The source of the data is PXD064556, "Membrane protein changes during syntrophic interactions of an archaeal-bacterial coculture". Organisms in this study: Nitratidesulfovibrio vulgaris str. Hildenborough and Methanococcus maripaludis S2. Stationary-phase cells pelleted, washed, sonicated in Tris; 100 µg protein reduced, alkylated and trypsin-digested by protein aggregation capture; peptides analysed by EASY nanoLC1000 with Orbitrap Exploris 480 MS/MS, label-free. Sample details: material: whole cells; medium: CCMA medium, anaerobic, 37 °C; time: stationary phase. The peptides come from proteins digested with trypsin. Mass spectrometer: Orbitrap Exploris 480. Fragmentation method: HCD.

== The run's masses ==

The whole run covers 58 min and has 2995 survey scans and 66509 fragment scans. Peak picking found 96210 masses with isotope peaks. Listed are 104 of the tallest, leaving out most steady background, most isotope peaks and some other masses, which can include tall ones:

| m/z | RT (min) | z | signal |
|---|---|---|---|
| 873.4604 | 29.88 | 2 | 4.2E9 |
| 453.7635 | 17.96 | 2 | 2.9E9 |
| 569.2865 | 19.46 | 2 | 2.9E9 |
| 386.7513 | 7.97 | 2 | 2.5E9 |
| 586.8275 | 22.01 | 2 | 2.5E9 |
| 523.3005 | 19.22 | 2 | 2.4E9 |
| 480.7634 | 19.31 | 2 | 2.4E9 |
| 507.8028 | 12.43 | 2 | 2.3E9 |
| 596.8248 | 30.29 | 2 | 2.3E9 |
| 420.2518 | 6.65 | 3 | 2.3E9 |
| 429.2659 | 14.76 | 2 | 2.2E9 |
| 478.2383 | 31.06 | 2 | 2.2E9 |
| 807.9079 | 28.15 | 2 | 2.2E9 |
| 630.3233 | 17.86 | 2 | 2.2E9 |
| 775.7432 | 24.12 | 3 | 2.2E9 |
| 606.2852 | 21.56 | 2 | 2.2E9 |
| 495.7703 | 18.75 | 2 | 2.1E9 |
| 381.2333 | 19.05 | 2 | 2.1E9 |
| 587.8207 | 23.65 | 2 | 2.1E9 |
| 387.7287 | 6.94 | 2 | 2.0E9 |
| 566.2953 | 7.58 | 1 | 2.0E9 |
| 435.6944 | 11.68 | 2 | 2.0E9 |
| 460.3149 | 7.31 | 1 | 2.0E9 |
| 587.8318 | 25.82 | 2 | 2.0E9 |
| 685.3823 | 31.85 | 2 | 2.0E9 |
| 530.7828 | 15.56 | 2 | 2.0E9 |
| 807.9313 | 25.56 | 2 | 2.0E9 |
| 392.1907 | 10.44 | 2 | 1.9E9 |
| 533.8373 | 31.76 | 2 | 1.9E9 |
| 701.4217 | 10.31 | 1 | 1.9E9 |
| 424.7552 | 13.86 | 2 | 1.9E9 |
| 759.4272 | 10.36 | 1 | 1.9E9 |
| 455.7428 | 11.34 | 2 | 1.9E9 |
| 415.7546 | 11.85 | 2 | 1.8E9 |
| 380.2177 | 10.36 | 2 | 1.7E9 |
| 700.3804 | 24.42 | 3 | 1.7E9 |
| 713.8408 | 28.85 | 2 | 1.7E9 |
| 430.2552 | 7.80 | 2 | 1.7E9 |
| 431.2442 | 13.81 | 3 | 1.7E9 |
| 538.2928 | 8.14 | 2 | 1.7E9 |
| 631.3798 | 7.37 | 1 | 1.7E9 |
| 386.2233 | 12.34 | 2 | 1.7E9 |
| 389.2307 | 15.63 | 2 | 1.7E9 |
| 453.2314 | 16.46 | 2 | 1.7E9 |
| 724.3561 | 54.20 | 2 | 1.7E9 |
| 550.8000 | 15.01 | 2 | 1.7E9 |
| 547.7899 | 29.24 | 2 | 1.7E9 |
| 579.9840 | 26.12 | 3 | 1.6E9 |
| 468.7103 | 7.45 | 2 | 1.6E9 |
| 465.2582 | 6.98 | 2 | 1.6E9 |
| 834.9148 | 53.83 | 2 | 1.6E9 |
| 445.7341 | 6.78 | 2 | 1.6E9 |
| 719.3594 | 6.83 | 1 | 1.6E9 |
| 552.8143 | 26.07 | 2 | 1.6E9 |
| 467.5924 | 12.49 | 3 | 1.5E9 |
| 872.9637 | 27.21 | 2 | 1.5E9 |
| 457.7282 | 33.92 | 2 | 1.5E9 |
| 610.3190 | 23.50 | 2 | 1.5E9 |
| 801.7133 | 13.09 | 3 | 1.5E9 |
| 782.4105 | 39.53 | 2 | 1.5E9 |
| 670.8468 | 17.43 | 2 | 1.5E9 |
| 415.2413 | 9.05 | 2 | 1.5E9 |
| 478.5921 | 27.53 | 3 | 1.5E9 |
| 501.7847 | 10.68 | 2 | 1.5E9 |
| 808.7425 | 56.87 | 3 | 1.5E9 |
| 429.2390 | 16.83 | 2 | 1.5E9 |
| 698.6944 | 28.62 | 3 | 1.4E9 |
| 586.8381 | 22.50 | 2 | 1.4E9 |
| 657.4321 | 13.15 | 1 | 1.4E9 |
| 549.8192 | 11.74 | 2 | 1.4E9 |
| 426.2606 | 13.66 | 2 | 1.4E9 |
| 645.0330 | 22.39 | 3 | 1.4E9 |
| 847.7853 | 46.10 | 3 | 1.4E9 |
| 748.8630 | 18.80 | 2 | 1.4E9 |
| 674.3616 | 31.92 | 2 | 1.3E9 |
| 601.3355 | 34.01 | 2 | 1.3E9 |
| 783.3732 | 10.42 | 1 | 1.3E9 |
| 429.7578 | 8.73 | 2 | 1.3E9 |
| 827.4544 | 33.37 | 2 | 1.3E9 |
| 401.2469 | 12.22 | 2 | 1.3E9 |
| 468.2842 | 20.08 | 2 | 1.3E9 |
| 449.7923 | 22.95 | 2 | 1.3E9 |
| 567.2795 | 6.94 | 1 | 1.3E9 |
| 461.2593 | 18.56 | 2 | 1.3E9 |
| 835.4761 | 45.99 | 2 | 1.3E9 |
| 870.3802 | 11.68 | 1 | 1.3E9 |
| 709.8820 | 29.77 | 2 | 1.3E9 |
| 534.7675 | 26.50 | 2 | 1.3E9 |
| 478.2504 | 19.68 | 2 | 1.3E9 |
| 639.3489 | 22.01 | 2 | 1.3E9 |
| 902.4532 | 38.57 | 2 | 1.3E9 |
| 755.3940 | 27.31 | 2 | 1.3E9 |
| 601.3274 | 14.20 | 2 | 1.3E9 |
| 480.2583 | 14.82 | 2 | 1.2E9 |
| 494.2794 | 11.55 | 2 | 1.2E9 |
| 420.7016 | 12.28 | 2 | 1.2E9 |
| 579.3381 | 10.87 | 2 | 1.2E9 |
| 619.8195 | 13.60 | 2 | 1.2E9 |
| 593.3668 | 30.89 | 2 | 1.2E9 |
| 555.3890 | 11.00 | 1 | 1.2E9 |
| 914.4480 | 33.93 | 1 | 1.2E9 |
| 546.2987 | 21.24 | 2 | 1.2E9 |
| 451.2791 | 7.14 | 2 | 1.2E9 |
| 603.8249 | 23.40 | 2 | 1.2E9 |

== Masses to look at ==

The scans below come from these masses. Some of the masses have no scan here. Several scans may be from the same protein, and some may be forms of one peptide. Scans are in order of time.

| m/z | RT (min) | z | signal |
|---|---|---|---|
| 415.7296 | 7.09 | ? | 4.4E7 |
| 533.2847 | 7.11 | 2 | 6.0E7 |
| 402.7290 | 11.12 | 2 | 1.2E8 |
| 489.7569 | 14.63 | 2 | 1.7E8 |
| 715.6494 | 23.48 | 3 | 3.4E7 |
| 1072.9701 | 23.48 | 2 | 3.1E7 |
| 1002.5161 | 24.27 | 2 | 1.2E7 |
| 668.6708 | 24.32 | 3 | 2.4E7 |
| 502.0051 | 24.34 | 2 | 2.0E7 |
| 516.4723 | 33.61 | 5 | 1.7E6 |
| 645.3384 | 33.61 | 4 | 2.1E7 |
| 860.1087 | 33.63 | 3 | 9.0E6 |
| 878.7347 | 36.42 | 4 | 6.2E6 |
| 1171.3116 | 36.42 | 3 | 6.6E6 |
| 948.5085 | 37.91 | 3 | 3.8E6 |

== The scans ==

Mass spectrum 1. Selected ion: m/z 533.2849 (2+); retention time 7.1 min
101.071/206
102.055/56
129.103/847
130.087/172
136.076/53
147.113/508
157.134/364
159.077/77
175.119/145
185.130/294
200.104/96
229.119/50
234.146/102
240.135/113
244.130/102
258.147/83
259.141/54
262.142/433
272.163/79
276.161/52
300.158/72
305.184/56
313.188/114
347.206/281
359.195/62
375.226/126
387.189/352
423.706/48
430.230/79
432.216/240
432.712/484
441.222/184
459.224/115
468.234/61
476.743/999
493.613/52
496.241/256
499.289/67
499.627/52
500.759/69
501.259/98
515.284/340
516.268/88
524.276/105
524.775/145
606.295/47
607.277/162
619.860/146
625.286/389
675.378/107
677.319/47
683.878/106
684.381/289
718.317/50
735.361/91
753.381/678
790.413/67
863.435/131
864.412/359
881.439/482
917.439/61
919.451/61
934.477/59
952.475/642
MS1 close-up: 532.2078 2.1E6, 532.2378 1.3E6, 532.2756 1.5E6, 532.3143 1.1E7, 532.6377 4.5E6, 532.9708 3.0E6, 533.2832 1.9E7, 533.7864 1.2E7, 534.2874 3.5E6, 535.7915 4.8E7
Best candidate: IAQKEGYEK (confidence 99%)
Peaks accounted for:
101.071 immonium Q
102.055 immonium E
129.103 y1-18
130.087 y1-17
136.076 immonium Y
147.113 y1
157.134 a2
185.130 b2
200.104 AQ internal
258.147 y2-18
276.161 y2
313.188 b3
432.216 y7-18^2
432.712 y7-17^2
441.222 y7^2
468.234 y8-17^2
476.743 y8^2
496.241 y4
524.276 precursor-18^2
524.775 precursor-17^2
607.277 y5-18
625.286 y5
735.361 y6-18
753.381 y6
790.413 b7
863.435 y7-18
864.412 y7-17
881.439 y7
919.451 b8
934.477 y8-18
952.475 y8

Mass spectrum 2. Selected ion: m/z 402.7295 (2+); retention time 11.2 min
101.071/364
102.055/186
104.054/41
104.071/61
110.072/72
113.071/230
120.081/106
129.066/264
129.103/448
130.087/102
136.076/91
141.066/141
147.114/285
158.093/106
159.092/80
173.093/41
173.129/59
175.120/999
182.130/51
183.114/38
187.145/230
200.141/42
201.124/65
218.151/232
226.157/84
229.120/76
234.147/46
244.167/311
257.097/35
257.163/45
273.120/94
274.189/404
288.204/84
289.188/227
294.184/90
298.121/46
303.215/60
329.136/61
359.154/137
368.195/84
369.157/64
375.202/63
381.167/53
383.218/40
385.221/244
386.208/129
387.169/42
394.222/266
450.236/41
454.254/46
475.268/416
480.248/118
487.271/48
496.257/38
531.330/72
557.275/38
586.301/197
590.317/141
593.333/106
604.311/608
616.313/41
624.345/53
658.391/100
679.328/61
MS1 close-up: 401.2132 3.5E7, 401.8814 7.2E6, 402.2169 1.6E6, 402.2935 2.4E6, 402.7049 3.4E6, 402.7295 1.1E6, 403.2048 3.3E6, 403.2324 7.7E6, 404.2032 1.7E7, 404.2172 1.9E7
Best candidate: TIENLSK (confidence 80%)
Peaks accounted for:
102.055 immonium E
129.103 y1-18
130.087 y1-17
147.114 y1
187.145 a2
234.147 y2
590.317 y5

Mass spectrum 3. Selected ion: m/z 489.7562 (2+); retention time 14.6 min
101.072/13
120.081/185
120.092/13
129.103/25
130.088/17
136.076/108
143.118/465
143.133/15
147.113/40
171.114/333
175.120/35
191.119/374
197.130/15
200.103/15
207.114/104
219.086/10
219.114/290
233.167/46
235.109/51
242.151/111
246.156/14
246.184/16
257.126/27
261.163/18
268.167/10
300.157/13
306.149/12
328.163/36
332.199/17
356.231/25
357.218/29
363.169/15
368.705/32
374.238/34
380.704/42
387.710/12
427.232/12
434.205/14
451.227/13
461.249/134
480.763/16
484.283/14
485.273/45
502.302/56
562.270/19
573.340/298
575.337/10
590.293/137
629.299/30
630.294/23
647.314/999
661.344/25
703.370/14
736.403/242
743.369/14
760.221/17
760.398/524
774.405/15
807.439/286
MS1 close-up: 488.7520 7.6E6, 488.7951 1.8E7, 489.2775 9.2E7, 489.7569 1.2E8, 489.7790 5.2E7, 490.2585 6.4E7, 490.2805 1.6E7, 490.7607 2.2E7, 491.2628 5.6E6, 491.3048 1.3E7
Best candidate: AFIGESQAR (confidence 99%)
Peaks accounted for:
101.072 immonium Q
120.081 immonium F
175.120 y1
191.119 a2
200.103 QA internal
219.114 b2
233.167 FI-28 internal
246.156 y2
261.163 FI internal
300.157 IGE internal
332.199 b3
380.704 y7^2
461.249 y4
590.293 y5
629.299 y6-18
647.314 y6
743.369 y7-17
760.398 y7
Probably co-isolated: GLAYAQQVK (2+), giving y1 147.113, b2 171.114, b3 242.151, y2 246.184, y4 502.302, y5 573.340, y6 736.403, y7 807.439

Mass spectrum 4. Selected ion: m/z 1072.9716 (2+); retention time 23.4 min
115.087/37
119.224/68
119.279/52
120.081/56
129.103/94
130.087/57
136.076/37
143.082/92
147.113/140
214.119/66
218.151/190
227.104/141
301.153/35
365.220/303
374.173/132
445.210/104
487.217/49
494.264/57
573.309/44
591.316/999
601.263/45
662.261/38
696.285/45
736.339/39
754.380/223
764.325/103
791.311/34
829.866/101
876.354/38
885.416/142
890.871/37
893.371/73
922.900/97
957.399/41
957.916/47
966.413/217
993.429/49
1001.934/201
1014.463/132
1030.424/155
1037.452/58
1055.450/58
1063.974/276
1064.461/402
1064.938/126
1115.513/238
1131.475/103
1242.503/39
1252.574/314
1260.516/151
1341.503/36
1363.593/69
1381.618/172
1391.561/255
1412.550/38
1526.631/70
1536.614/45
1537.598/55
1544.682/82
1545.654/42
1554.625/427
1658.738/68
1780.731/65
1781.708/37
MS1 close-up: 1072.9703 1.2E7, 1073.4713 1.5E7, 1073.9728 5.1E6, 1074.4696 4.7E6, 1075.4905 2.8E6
Best candidate: AAASGENYEHTEMYPEFAK (confidence 99%)
Peaks accounted for:
115.087 a2
120.081 immonium F
129.103 y1-18
130.087 y1-17
136.076 immonium Y
143.082 b2
147.113 y1
214.119 b3
218.151 y2
227.104 PE internal
301.153 b4
365.220 y3
374.173 PEF internal
445.210 PEFA internal
487.217 b6
494.264 y4
573.309 y5-18
591.316 y5
601.263 b7
696.285 b13^2
754.380 y6
764.325 b8
829.866 y13^2
885.416 y7
890.871 b16^2
893.371 b9
922.900 y15^2
966.413 y16^2
993.429 y17-17^2
1001.934 y17^2
1014.463 y8
1030.424 b10
1037.452 y18^2
1063.974 precursor-18^2
1064.461 precursor-17^2
1115.513 y9
1131.475 b11
1242.503 b12-18
1252.574 y10
1260.516 b12
1363.593 y11-18
1381.618 y11
1391.561 b13
1526.631 a14
1536.614 b14-18
1537.598 b14-17
1544.682 y12
1554.625 b14
1658.738 y13
1780.731 b16

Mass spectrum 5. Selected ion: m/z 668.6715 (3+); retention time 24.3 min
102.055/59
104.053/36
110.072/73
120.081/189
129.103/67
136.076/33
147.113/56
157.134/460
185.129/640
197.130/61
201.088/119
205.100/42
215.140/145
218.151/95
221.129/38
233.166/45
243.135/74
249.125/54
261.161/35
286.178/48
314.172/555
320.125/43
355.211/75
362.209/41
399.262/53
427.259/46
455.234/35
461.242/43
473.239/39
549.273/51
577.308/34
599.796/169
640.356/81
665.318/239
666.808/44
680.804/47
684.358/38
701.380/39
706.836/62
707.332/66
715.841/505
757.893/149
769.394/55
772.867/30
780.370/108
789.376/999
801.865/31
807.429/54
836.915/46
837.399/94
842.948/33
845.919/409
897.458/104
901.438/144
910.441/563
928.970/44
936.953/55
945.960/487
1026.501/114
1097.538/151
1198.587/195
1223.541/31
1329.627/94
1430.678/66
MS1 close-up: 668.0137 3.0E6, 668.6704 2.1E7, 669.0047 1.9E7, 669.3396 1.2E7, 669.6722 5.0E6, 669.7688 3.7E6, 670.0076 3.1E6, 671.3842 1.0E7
Best candidate: IAEIFTMTAEQEREHAK (confidence 99%)
Peaks accounted for:
102.055 immonium E
104.053 immonium M
110.072 immonium H
120.081 immonium F
129.103 y1-18
147.113 y1
157.134 a2
185.129 b2
201.088 AE internal
215.140 EI-28 internal
218.151 y2
221.129 FT-28 internal
233.166 IF-28 internal
243.135 EI internal
249.125 FT internal
261.161 IF internal
286.178 a3
314.172 b3
355.211 y3
362.209 IFT internal
399.262 a4
427.259 b4
461.242 AEIF internal
549.273 y9^2
599.796 y10^2
640.356 y5
665.318 y11^2
706.836 y12-18^2
707.332 y12-17^2
715.841 y12^2
769.394 y6
780.370 y13-18^2
789.376 y13^2
836.915 y14-18^2
837.399 y14-17^2
845.919 y14^2
897.458 y7
901.438 y15-18^2
910.441 y15^2
936.953 y16-18^2
945.960 y16^2
1026.501 y8
1097.538 y9
1198.587 y10
1329.627 y11
1430.678 y12

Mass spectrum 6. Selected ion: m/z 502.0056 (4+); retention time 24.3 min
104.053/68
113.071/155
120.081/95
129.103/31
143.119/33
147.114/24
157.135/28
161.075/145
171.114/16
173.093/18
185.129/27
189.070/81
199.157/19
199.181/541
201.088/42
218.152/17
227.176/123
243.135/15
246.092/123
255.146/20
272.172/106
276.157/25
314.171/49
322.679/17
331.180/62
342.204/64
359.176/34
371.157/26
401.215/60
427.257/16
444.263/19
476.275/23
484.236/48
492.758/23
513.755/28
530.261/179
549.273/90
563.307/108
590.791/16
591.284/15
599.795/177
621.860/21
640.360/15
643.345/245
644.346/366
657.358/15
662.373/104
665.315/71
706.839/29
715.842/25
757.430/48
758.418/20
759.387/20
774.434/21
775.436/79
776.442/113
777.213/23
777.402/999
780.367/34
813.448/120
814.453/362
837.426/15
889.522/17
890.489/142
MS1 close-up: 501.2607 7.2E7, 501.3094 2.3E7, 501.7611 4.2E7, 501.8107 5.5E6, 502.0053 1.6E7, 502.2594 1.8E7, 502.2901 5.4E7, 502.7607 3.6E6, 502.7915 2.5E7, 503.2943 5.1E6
Best candidate: IAEIFTMTAEQEREHAK via the M+1 peak (confidence 90%)
Peaks accounted for:
104.053 immonium M
120.081 immonium F
129.103 y1-18
147.114 y1
157.135 a2
185.129 b2
218.152 y2
314.171 b3
427.257 b4
513.755 y8^2
549.273 y9^2
590.791 y10-18^2
591.284 y10-17^2
599.795 y10^2
640.360 y5
657.358 b6-18
665.315 y11^2
706.839 y12-18^2
715.842 y12^2
780.367 y13-18^2

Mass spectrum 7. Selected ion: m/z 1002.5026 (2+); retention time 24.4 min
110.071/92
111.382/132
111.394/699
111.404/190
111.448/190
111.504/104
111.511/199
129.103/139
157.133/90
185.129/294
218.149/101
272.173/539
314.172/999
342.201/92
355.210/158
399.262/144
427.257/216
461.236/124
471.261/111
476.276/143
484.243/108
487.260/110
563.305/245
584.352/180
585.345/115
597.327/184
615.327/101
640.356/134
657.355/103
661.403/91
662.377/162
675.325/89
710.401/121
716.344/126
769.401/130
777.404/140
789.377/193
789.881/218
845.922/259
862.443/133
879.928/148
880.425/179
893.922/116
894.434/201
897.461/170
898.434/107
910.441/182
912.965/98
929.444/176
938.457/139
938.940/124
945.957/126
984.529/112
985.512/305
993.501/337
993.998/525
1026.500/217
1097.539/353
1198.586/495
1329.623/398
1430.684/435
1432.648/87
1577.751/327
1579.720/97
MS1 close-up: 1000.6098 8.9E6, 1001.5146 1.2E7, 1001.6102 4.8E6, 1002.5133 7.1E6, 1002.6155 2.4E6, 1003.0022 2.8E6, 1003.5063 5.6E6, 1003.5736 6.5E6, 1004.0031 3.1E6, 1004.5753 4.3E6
The same neutral mass as scan 5, in a different charge state and at about the same time. The peaks in common include that scan's y9, y10, y11, y12, y13^2, y14^2, y15^2 and y16^2.
Best candidate: IAEIFTMTAEQEREHAK (confidence 99%)
Peaks accounted for:
110.071 immonium H
129.103 y1-18
157.133 a2
185.129 b2
218.149 y2
314.172 b3
355.210 y3
399.262 a4
427.257 b4
640.356 y5
657.355 b6-18
769.401 y6
789.377 y13^2
789.881 y13^2 13C
845.922 y14^2
880.425 y7-17
893.922 b15^2
897.461 y7
910.441 y15^2
929.444 b16^2
945.957 y16^2
993.501 precursor-18^2
993.998 precursor-17^2
1026.500 y8
1097.539 y9
1198.586 y10
1329.623 y11
1430.684 y12
1577.751 y13

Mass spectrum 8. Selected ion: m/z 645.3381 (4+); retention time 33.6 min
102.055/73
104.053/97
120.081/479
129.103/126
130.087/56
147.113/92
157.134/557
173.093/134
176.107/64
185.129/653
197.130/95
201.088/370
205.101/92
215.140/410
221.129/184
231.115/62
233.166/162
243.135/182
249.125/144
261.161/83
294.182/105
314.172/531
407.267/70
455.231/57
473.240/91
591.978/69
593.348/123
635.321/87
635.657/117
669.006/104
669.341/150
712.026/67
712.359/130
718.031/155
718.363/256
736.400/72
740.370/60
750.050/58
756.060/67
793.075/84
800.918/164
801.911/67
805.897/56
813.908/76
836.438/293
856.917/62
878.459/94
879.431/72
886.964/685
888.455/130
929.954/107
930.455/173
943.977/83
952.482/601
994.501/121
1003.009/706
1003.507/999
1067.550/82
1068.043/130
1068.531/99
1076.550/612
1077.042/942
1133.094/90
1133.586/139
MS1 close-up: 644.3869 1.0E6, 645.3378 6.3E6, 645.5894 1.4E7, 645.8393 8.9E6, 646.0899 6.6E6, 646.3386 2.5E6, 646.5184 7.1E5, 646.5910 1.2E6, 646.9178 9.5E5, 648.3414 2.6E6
Against scan 5, the neutral mass is about 574.33 Da heavier. Recurring here: that scan's b2, b3 and y1. Moved by the same mass, divided by the ion's charge: scan 5's y9^2 to 836.438 (y13^2 here), y10^2 to 886.964 (y14^2 here), y11^2 to 952.482 (y15^2 here), y12^2 to 1003.009 (y16^2 here), y13^2 to 1076.550 (y17^2 here).
Best candidate: IAEIFTMTAEQEREHAKWLFK (confidence 99%)
Peaks accounted for:
102.055 immonium E
104.053 immonium M
120.081 immonium F
129.103 y1-18
130.087 y1-17
147.113 y1
157.134 a2
173.093 TA internal
185.129 b2
201.088 AE internal
215.140 EI-28 internal
221.129 FT-28 internal
231.115 FT-18 internal
233.166 IF-28 internal
243.135 EI internal
249.125 FT internal
261.161 IF internal
294.182 y2
314.172 b3
407.267 y3
593.348 y4
635.321 y15^3
635.657 y15^3 13C
669.006 y16^3
669.341 y16^3 13C
718.031 y17^3
718.363 y17^3 13C
736.400 y11^2
800.918 y12^2
836.438 y13^2
878.459 y14-17^2
886.964 y14^2
943.977 y15-17^2
952.482 y15^2
994.501 y16-17^2
1003.009 y16^2
1003.507 y16^2 13C
1076.550 y17^2
1133.094 y18^2
1133.586 y18^2 13C

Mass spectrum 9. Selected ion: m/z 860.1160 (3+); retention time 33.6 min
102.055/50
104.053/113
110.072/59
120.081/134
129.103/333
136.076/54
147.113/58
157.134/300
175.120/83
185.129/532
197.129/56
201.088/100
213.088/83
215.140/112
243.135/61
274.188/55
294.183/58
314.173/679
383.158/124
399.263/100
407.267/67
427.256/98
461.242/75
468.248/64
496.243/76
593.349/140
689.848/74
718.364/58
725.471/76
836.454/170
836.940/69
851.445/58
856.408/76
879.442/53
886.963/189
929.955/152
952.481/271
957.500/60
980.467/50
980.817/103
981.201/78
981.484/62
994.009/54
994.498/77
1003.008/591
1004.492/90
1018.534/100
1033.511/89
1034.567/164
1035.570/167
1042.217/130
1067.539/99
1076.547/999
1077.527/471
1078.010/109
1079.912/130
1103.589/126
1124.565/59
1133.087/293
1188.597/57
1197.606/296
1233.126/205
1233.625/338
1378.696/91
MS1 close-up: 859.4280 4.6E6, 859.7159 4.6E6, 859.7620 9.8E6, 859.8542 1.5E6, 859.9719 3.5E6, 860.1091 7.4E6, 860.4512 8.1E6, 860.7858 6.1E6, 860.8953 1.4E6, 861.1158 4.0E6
Same neutral mass as scan 8, at another charge and at about the same time. Shared peaks include scan 8's y2, y3, y4, y14^2, y15^2, y16^2, y17^2 and y18^2.
Best candidate: IAEIFTMTAEQEREHAKWLFK (confidence 99%)
Peaks accounted for:
102.055 immonium E
104.053 immonium M
110.072 immonium H
120.081 immonium F
129.103 y1-18
147.113 y1
157.134 a2
185.129 b2
201.088 AE internal
215.140 EI-28 internal
243.135 EI internal
294.183 y2
314.173 b3
399.263 a4
407.267 y3
427.256 b4
461.242 AEIF internal
593.349 y4
886.963 y14^2
952.481 y15^2
994.009 y16-18^2
994.498 y16-17^2
1003.008 y16^2
1067.539 y17-18^2
1076.547 y17^2
1077.527 b18-18^2
1124.565 y18-17^2
1133.087 y18^2
1188.597 y19-18^2
1197.606 y19^2
1233.126 y20^2
1233.625 y20^2 13C

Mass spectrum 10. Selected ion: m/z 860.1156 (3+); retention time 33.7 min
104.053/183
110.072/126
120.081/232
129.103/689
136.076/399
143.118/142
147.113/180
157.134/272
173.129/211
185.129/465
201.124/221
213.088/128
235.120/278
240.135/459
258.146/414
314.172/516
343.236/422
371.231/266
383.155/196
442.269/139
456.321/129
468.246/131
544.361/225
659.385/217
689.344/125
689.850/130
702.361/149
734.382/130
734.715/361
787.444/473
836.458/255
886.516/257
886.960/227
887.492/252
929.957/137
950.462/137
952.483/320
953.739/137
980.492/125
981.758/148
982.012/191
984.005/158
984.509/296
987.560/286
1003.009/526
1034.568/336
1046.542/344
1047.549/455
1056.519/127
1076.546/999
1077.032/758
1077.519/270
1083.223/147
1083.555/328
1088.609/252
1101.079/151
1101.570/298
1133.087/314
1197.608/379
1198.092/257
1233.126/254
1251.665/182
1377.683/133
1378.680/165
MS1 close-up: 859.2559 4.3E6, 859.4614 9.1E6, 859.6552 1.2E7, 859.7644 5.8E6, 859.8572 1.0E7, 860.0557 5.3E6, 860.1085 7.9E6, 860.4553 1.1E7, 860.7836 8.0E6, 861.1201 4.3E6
Same precursor as scan 9 and at about the same time. The peaks in common include that scan's y1, y14^2, y15^2, y16^2, y17^2, y18^2, y19^2 and y20^2.
Best candidate: IAEIFTMTAEQEREHAKWLFK (confidence 90%)
Peaks accounted for:
104.053 immonium M
110.072 immonium H
120.081 immonium F
129.103 y1-18
147.113 y1
157.134 a2
185.129 b2
314.172 b3
886.960 y14^2
952.483 y15^2
1003.009 y16^2
1076.546 y17^2
1077.519 b18-18^2
1133.087 y18^2
1197.608 y19^2
1233.126 y20^2
Probably co-isolated: LSGILAFSEKPLVSSDFKGDPHSSIVEAEYTTVQDGRLAK (5+), giving b2 201.124, b3 258.146, b4 371.231, y5 544.361, y6 659.385, y7 787.444, y8 886.516, y9 987.560, y10 1088.609

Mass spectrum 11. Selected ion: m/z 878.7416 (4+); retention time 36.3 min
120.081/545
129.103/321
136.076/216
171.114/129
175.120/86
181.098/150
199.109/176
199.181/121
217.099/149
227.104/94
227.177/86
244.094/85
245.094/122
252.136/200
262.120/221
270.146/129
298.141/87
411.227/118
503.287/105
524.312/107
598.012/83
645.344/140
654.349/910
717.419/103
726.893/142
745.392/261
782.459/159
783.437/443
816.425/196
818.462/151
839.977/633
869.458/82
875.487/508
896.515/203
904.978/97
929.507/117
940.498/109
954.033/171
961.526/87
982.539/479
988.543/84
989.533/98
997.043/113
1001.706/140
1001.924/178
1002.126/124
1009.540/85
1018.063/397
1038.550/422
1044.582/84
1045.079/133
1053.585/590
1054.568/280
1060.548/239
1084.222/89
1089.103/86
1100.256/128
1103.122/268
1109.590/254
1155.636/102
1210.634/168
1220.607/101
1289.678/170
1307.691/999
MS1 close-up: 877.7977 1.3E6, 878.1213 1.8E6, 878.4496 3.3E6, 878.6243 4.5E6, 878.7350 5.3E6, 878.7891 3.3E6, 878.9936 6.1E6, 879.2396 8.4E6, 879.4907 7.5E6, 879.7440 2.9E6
Best candidate: LINSLKKDNEPAEILIDGAAVPTAYGTTIENLK (confidence 90%)
Peaks accounted for:
129.103 y1-18
136.076 immonium Y
171.114 AV internal
181.098 PT-18 internal
199.109 PT internal
199.181 a2
227.104 EP internal
227.177 b2
244.094 NE internal
252.136 PTA-18 internal
270.146 PTA internal
298.141 EPA internal
411.227 b4-17
503.287 y4
524.312 b5-17
598.012 b16^3
645.344 y12-18^2
654.349 y12^2
717.419 y6
726.893 b13^2
783.437 b14^2
818.462 y7
839.977 b15^2
875.487 y8
896.515 b16^2
954.033 b17^2
982.539 b18^2
1009.540 b19-17^2
1018.063 b19^2
1038.550 y9
1044.582 b20-18^2
1045.079 b20-17^2
1053.585 b20^2
1103.122 b21^2
1109.590 y10
1155.636 b10
1210.634 y11
1289.678 y12-18
1307.691 y12

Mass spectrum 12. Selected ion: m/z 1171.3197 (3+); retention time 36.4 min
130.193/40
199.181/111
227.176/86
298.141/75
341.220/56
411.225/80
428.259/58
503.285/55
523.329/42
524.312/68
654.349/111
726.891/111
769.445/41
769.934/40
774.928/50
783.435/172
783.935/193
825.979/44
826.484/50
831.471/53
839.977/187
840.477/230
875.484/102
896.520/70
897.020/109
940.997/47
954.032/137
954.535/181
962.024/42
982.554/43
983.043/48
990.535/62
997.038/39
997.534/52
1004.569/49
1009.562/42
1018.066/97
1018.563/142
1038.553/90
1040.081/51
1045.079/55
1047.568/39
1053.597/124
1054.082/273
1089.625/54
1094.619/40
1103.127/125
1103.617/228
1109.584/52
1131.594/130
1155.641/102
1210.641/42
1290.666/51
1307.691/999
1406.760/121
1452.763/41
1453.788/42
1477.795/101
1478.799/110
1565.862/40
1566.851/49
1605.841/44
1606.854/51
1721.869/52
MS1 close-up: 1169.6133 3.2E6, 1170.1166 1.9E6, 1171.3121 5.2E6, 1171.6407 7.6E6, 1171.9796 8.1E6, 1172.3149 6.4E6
Same neutral mass as scan 11, at another charge and at about the same time. Shared peaks include scan 11's b19^2, y4, y8, y9, y10, y11, y12 and y12^2.
Best candidate: LINSLKKDNEPAEILIDGAAVPTAYGTTIENLK (confidence 90%)
Peaks accounted for:
199.181 a2
227.176 b2
298.141 EPA internal
341.220 b3
411.225 b4-17
503.285 y4
523.329 b5-18
524.312 b5-17
654.349 y12^2
726.891 b13^2
774.928 y15^2
783.435 b14^2
783.935 b14^2 13C
831.471 b15-17^2
839.977 b15^2
840.477 b15^2 13C
875.484 y8
896.520 b16^2
897.020 b16^2 13C
954.032 b17^2
954.535 b17^2 13C
1018.066 b19^2
1018.563 b19^2 13C
1038.553 y9
1109.584 y10
1155.641 b10
1210.641 y11
1290.666 y12-17
1307.691 y12
1406.760 y13
1477.795 y14
1478.799 y14 13C
1565.862 b14

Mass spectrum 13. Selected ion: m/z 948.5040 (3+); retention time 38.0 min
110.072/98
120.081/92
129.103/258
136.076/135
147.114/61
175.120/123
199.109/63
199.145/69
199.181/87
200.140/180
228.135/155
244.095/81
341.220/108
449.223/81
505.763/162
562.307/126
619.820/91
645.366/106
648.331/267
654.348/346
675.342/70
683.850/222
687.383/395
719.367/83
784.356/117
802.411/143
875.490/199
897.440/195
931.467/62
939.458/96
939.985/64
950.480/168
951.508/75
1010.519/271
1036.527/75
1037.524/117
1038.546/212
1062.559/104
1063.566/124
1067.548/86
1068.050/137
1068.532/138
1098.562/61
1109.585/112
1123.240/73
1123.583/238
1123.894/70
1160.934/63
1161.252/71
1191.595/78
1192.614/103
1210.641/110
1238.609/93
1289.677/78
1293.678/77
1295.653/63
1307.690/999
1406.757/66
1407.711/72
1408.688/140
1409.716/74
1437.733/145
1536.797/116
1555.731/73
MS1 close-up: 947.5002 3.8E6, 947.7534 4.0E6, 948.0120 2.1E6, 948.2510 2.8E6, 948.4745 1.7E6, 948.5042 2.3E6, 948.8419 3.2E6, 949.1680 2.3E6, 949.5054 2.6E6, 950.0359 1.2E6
Against scan 12, the neutral mass is about 668.45 Da lighter. The peaks in common include that scan's y8, y9, y10, y11, y12, y12^2 and y13. Shifted by that mass, divided by the ion's charge: scan 12's b14^2 to 449.223 (b8^2 here), b15^2 to 505.763 (b9^2 here), b16^2 to 562.307 (b10^2 here), b17^2 to 619.820 (b11^2 here), b19^2 to 683.850 (b13^2 here).
Best candidate: KDNEPAEILIDGAAVPTAYGTTIENLK (confidence 99%)
Peaks accounted for:
129.103 y1-18
136.076 immonium Y
147.114 y1
199.109 PT internal
200.140 NL-28 internal
228.135 NL internal
244.095 NE internal
449.223 b8^2
505.763 b9^2
562.307 b10^2
619.820 b11^2
648.331 b12^2
654.348 y12^2
675.342 b13-17^2
683.850 b13^2
719.367 b14^2
784.356 b7
875.490 y8
897.440 b8
1010.519 b9
1038.546 y9
1109.585 y10
1192.614 y11-18
1210.641 y11
1289.677 y12-18
1295.653 b12
1307.690 y12
1406.757 y13
1437.733 b14
1536.797 b15

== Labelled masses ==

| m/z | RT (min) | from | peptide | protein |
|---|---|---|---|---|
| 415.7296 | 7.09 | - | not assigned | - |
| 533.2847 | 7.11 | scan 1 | IAQKEGYEK | Rubrerythrin (Q6LZJ4) |
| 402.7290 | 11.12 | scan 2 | TIENLSK (uncertain) | Rubrerythrin (Q6LZJ4), if the peptide is right |
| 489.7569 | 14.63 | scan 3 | AFIGESQAR | Rubrerythrin (Q6LZJ4) |
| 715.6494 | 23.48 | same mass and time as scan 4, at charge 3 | AAASGENYEHTEMYPEFAK | Rubrerythrin (Q6LZJ4) |
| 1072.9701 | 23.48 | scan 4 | AAASGENYEHTEMYPEFAK | Rubrerythrin (Q6LZJ4) |
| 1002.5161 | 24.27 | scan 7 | IAEIFTMTAEQEREHAK | Rubrerythrin (Q6LZJ4) |
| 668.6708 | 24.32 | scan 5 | IAEIFTMTAEQEREHAK | Rubrerythrin (Q6LZJ4) |
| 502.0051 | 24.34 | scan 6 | IAEIFTMTAEQEREHAK via the M+1 peak | Rubrerythrin (Q6LZJ4) |
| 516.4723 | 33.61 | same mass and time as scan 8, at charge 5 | IAEIFTMTAEQEREHAKWLFK | Rubrerythrin (Q6LZJ4) |
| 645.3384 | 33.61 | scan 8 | IAEIFTMTAEQEREHAKWLFK | Rubrerythrin (Q6LZJ4) |
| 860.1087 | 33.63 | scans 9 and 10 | IAEIFTMTAEQEREHAKWLFK | Rubrerythrin (Q6LZJ4) |
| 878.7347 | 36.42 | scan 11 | LINSLKKDNEPAEILIDGAAVPTAYGTTIENLK | Rubrerythrin (Q6LZJ4) |
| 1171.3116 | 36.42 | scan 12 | LINSLKKDNEPAEILIDGAAVPTAYGTTIENLK | Rubrerythrin (Q6LZJ4) |
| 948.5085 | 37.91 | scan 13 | KDNEPAEILIDGAAVPTAYGTTIENLK | Rubrerythrin (Q6LZJ4) |

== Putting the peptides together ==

- Scans 1, 3, 4, 5, 6, 7, 8, 9, 10, 11, 12 and 13: 7 peptides of Rubrerythrin (MMP0633, Q6LZJ4, Methanococcus maripaludis). These scans cover residues 11-19 and 28-109 of its 193 residues. Scan 2 may belong here too.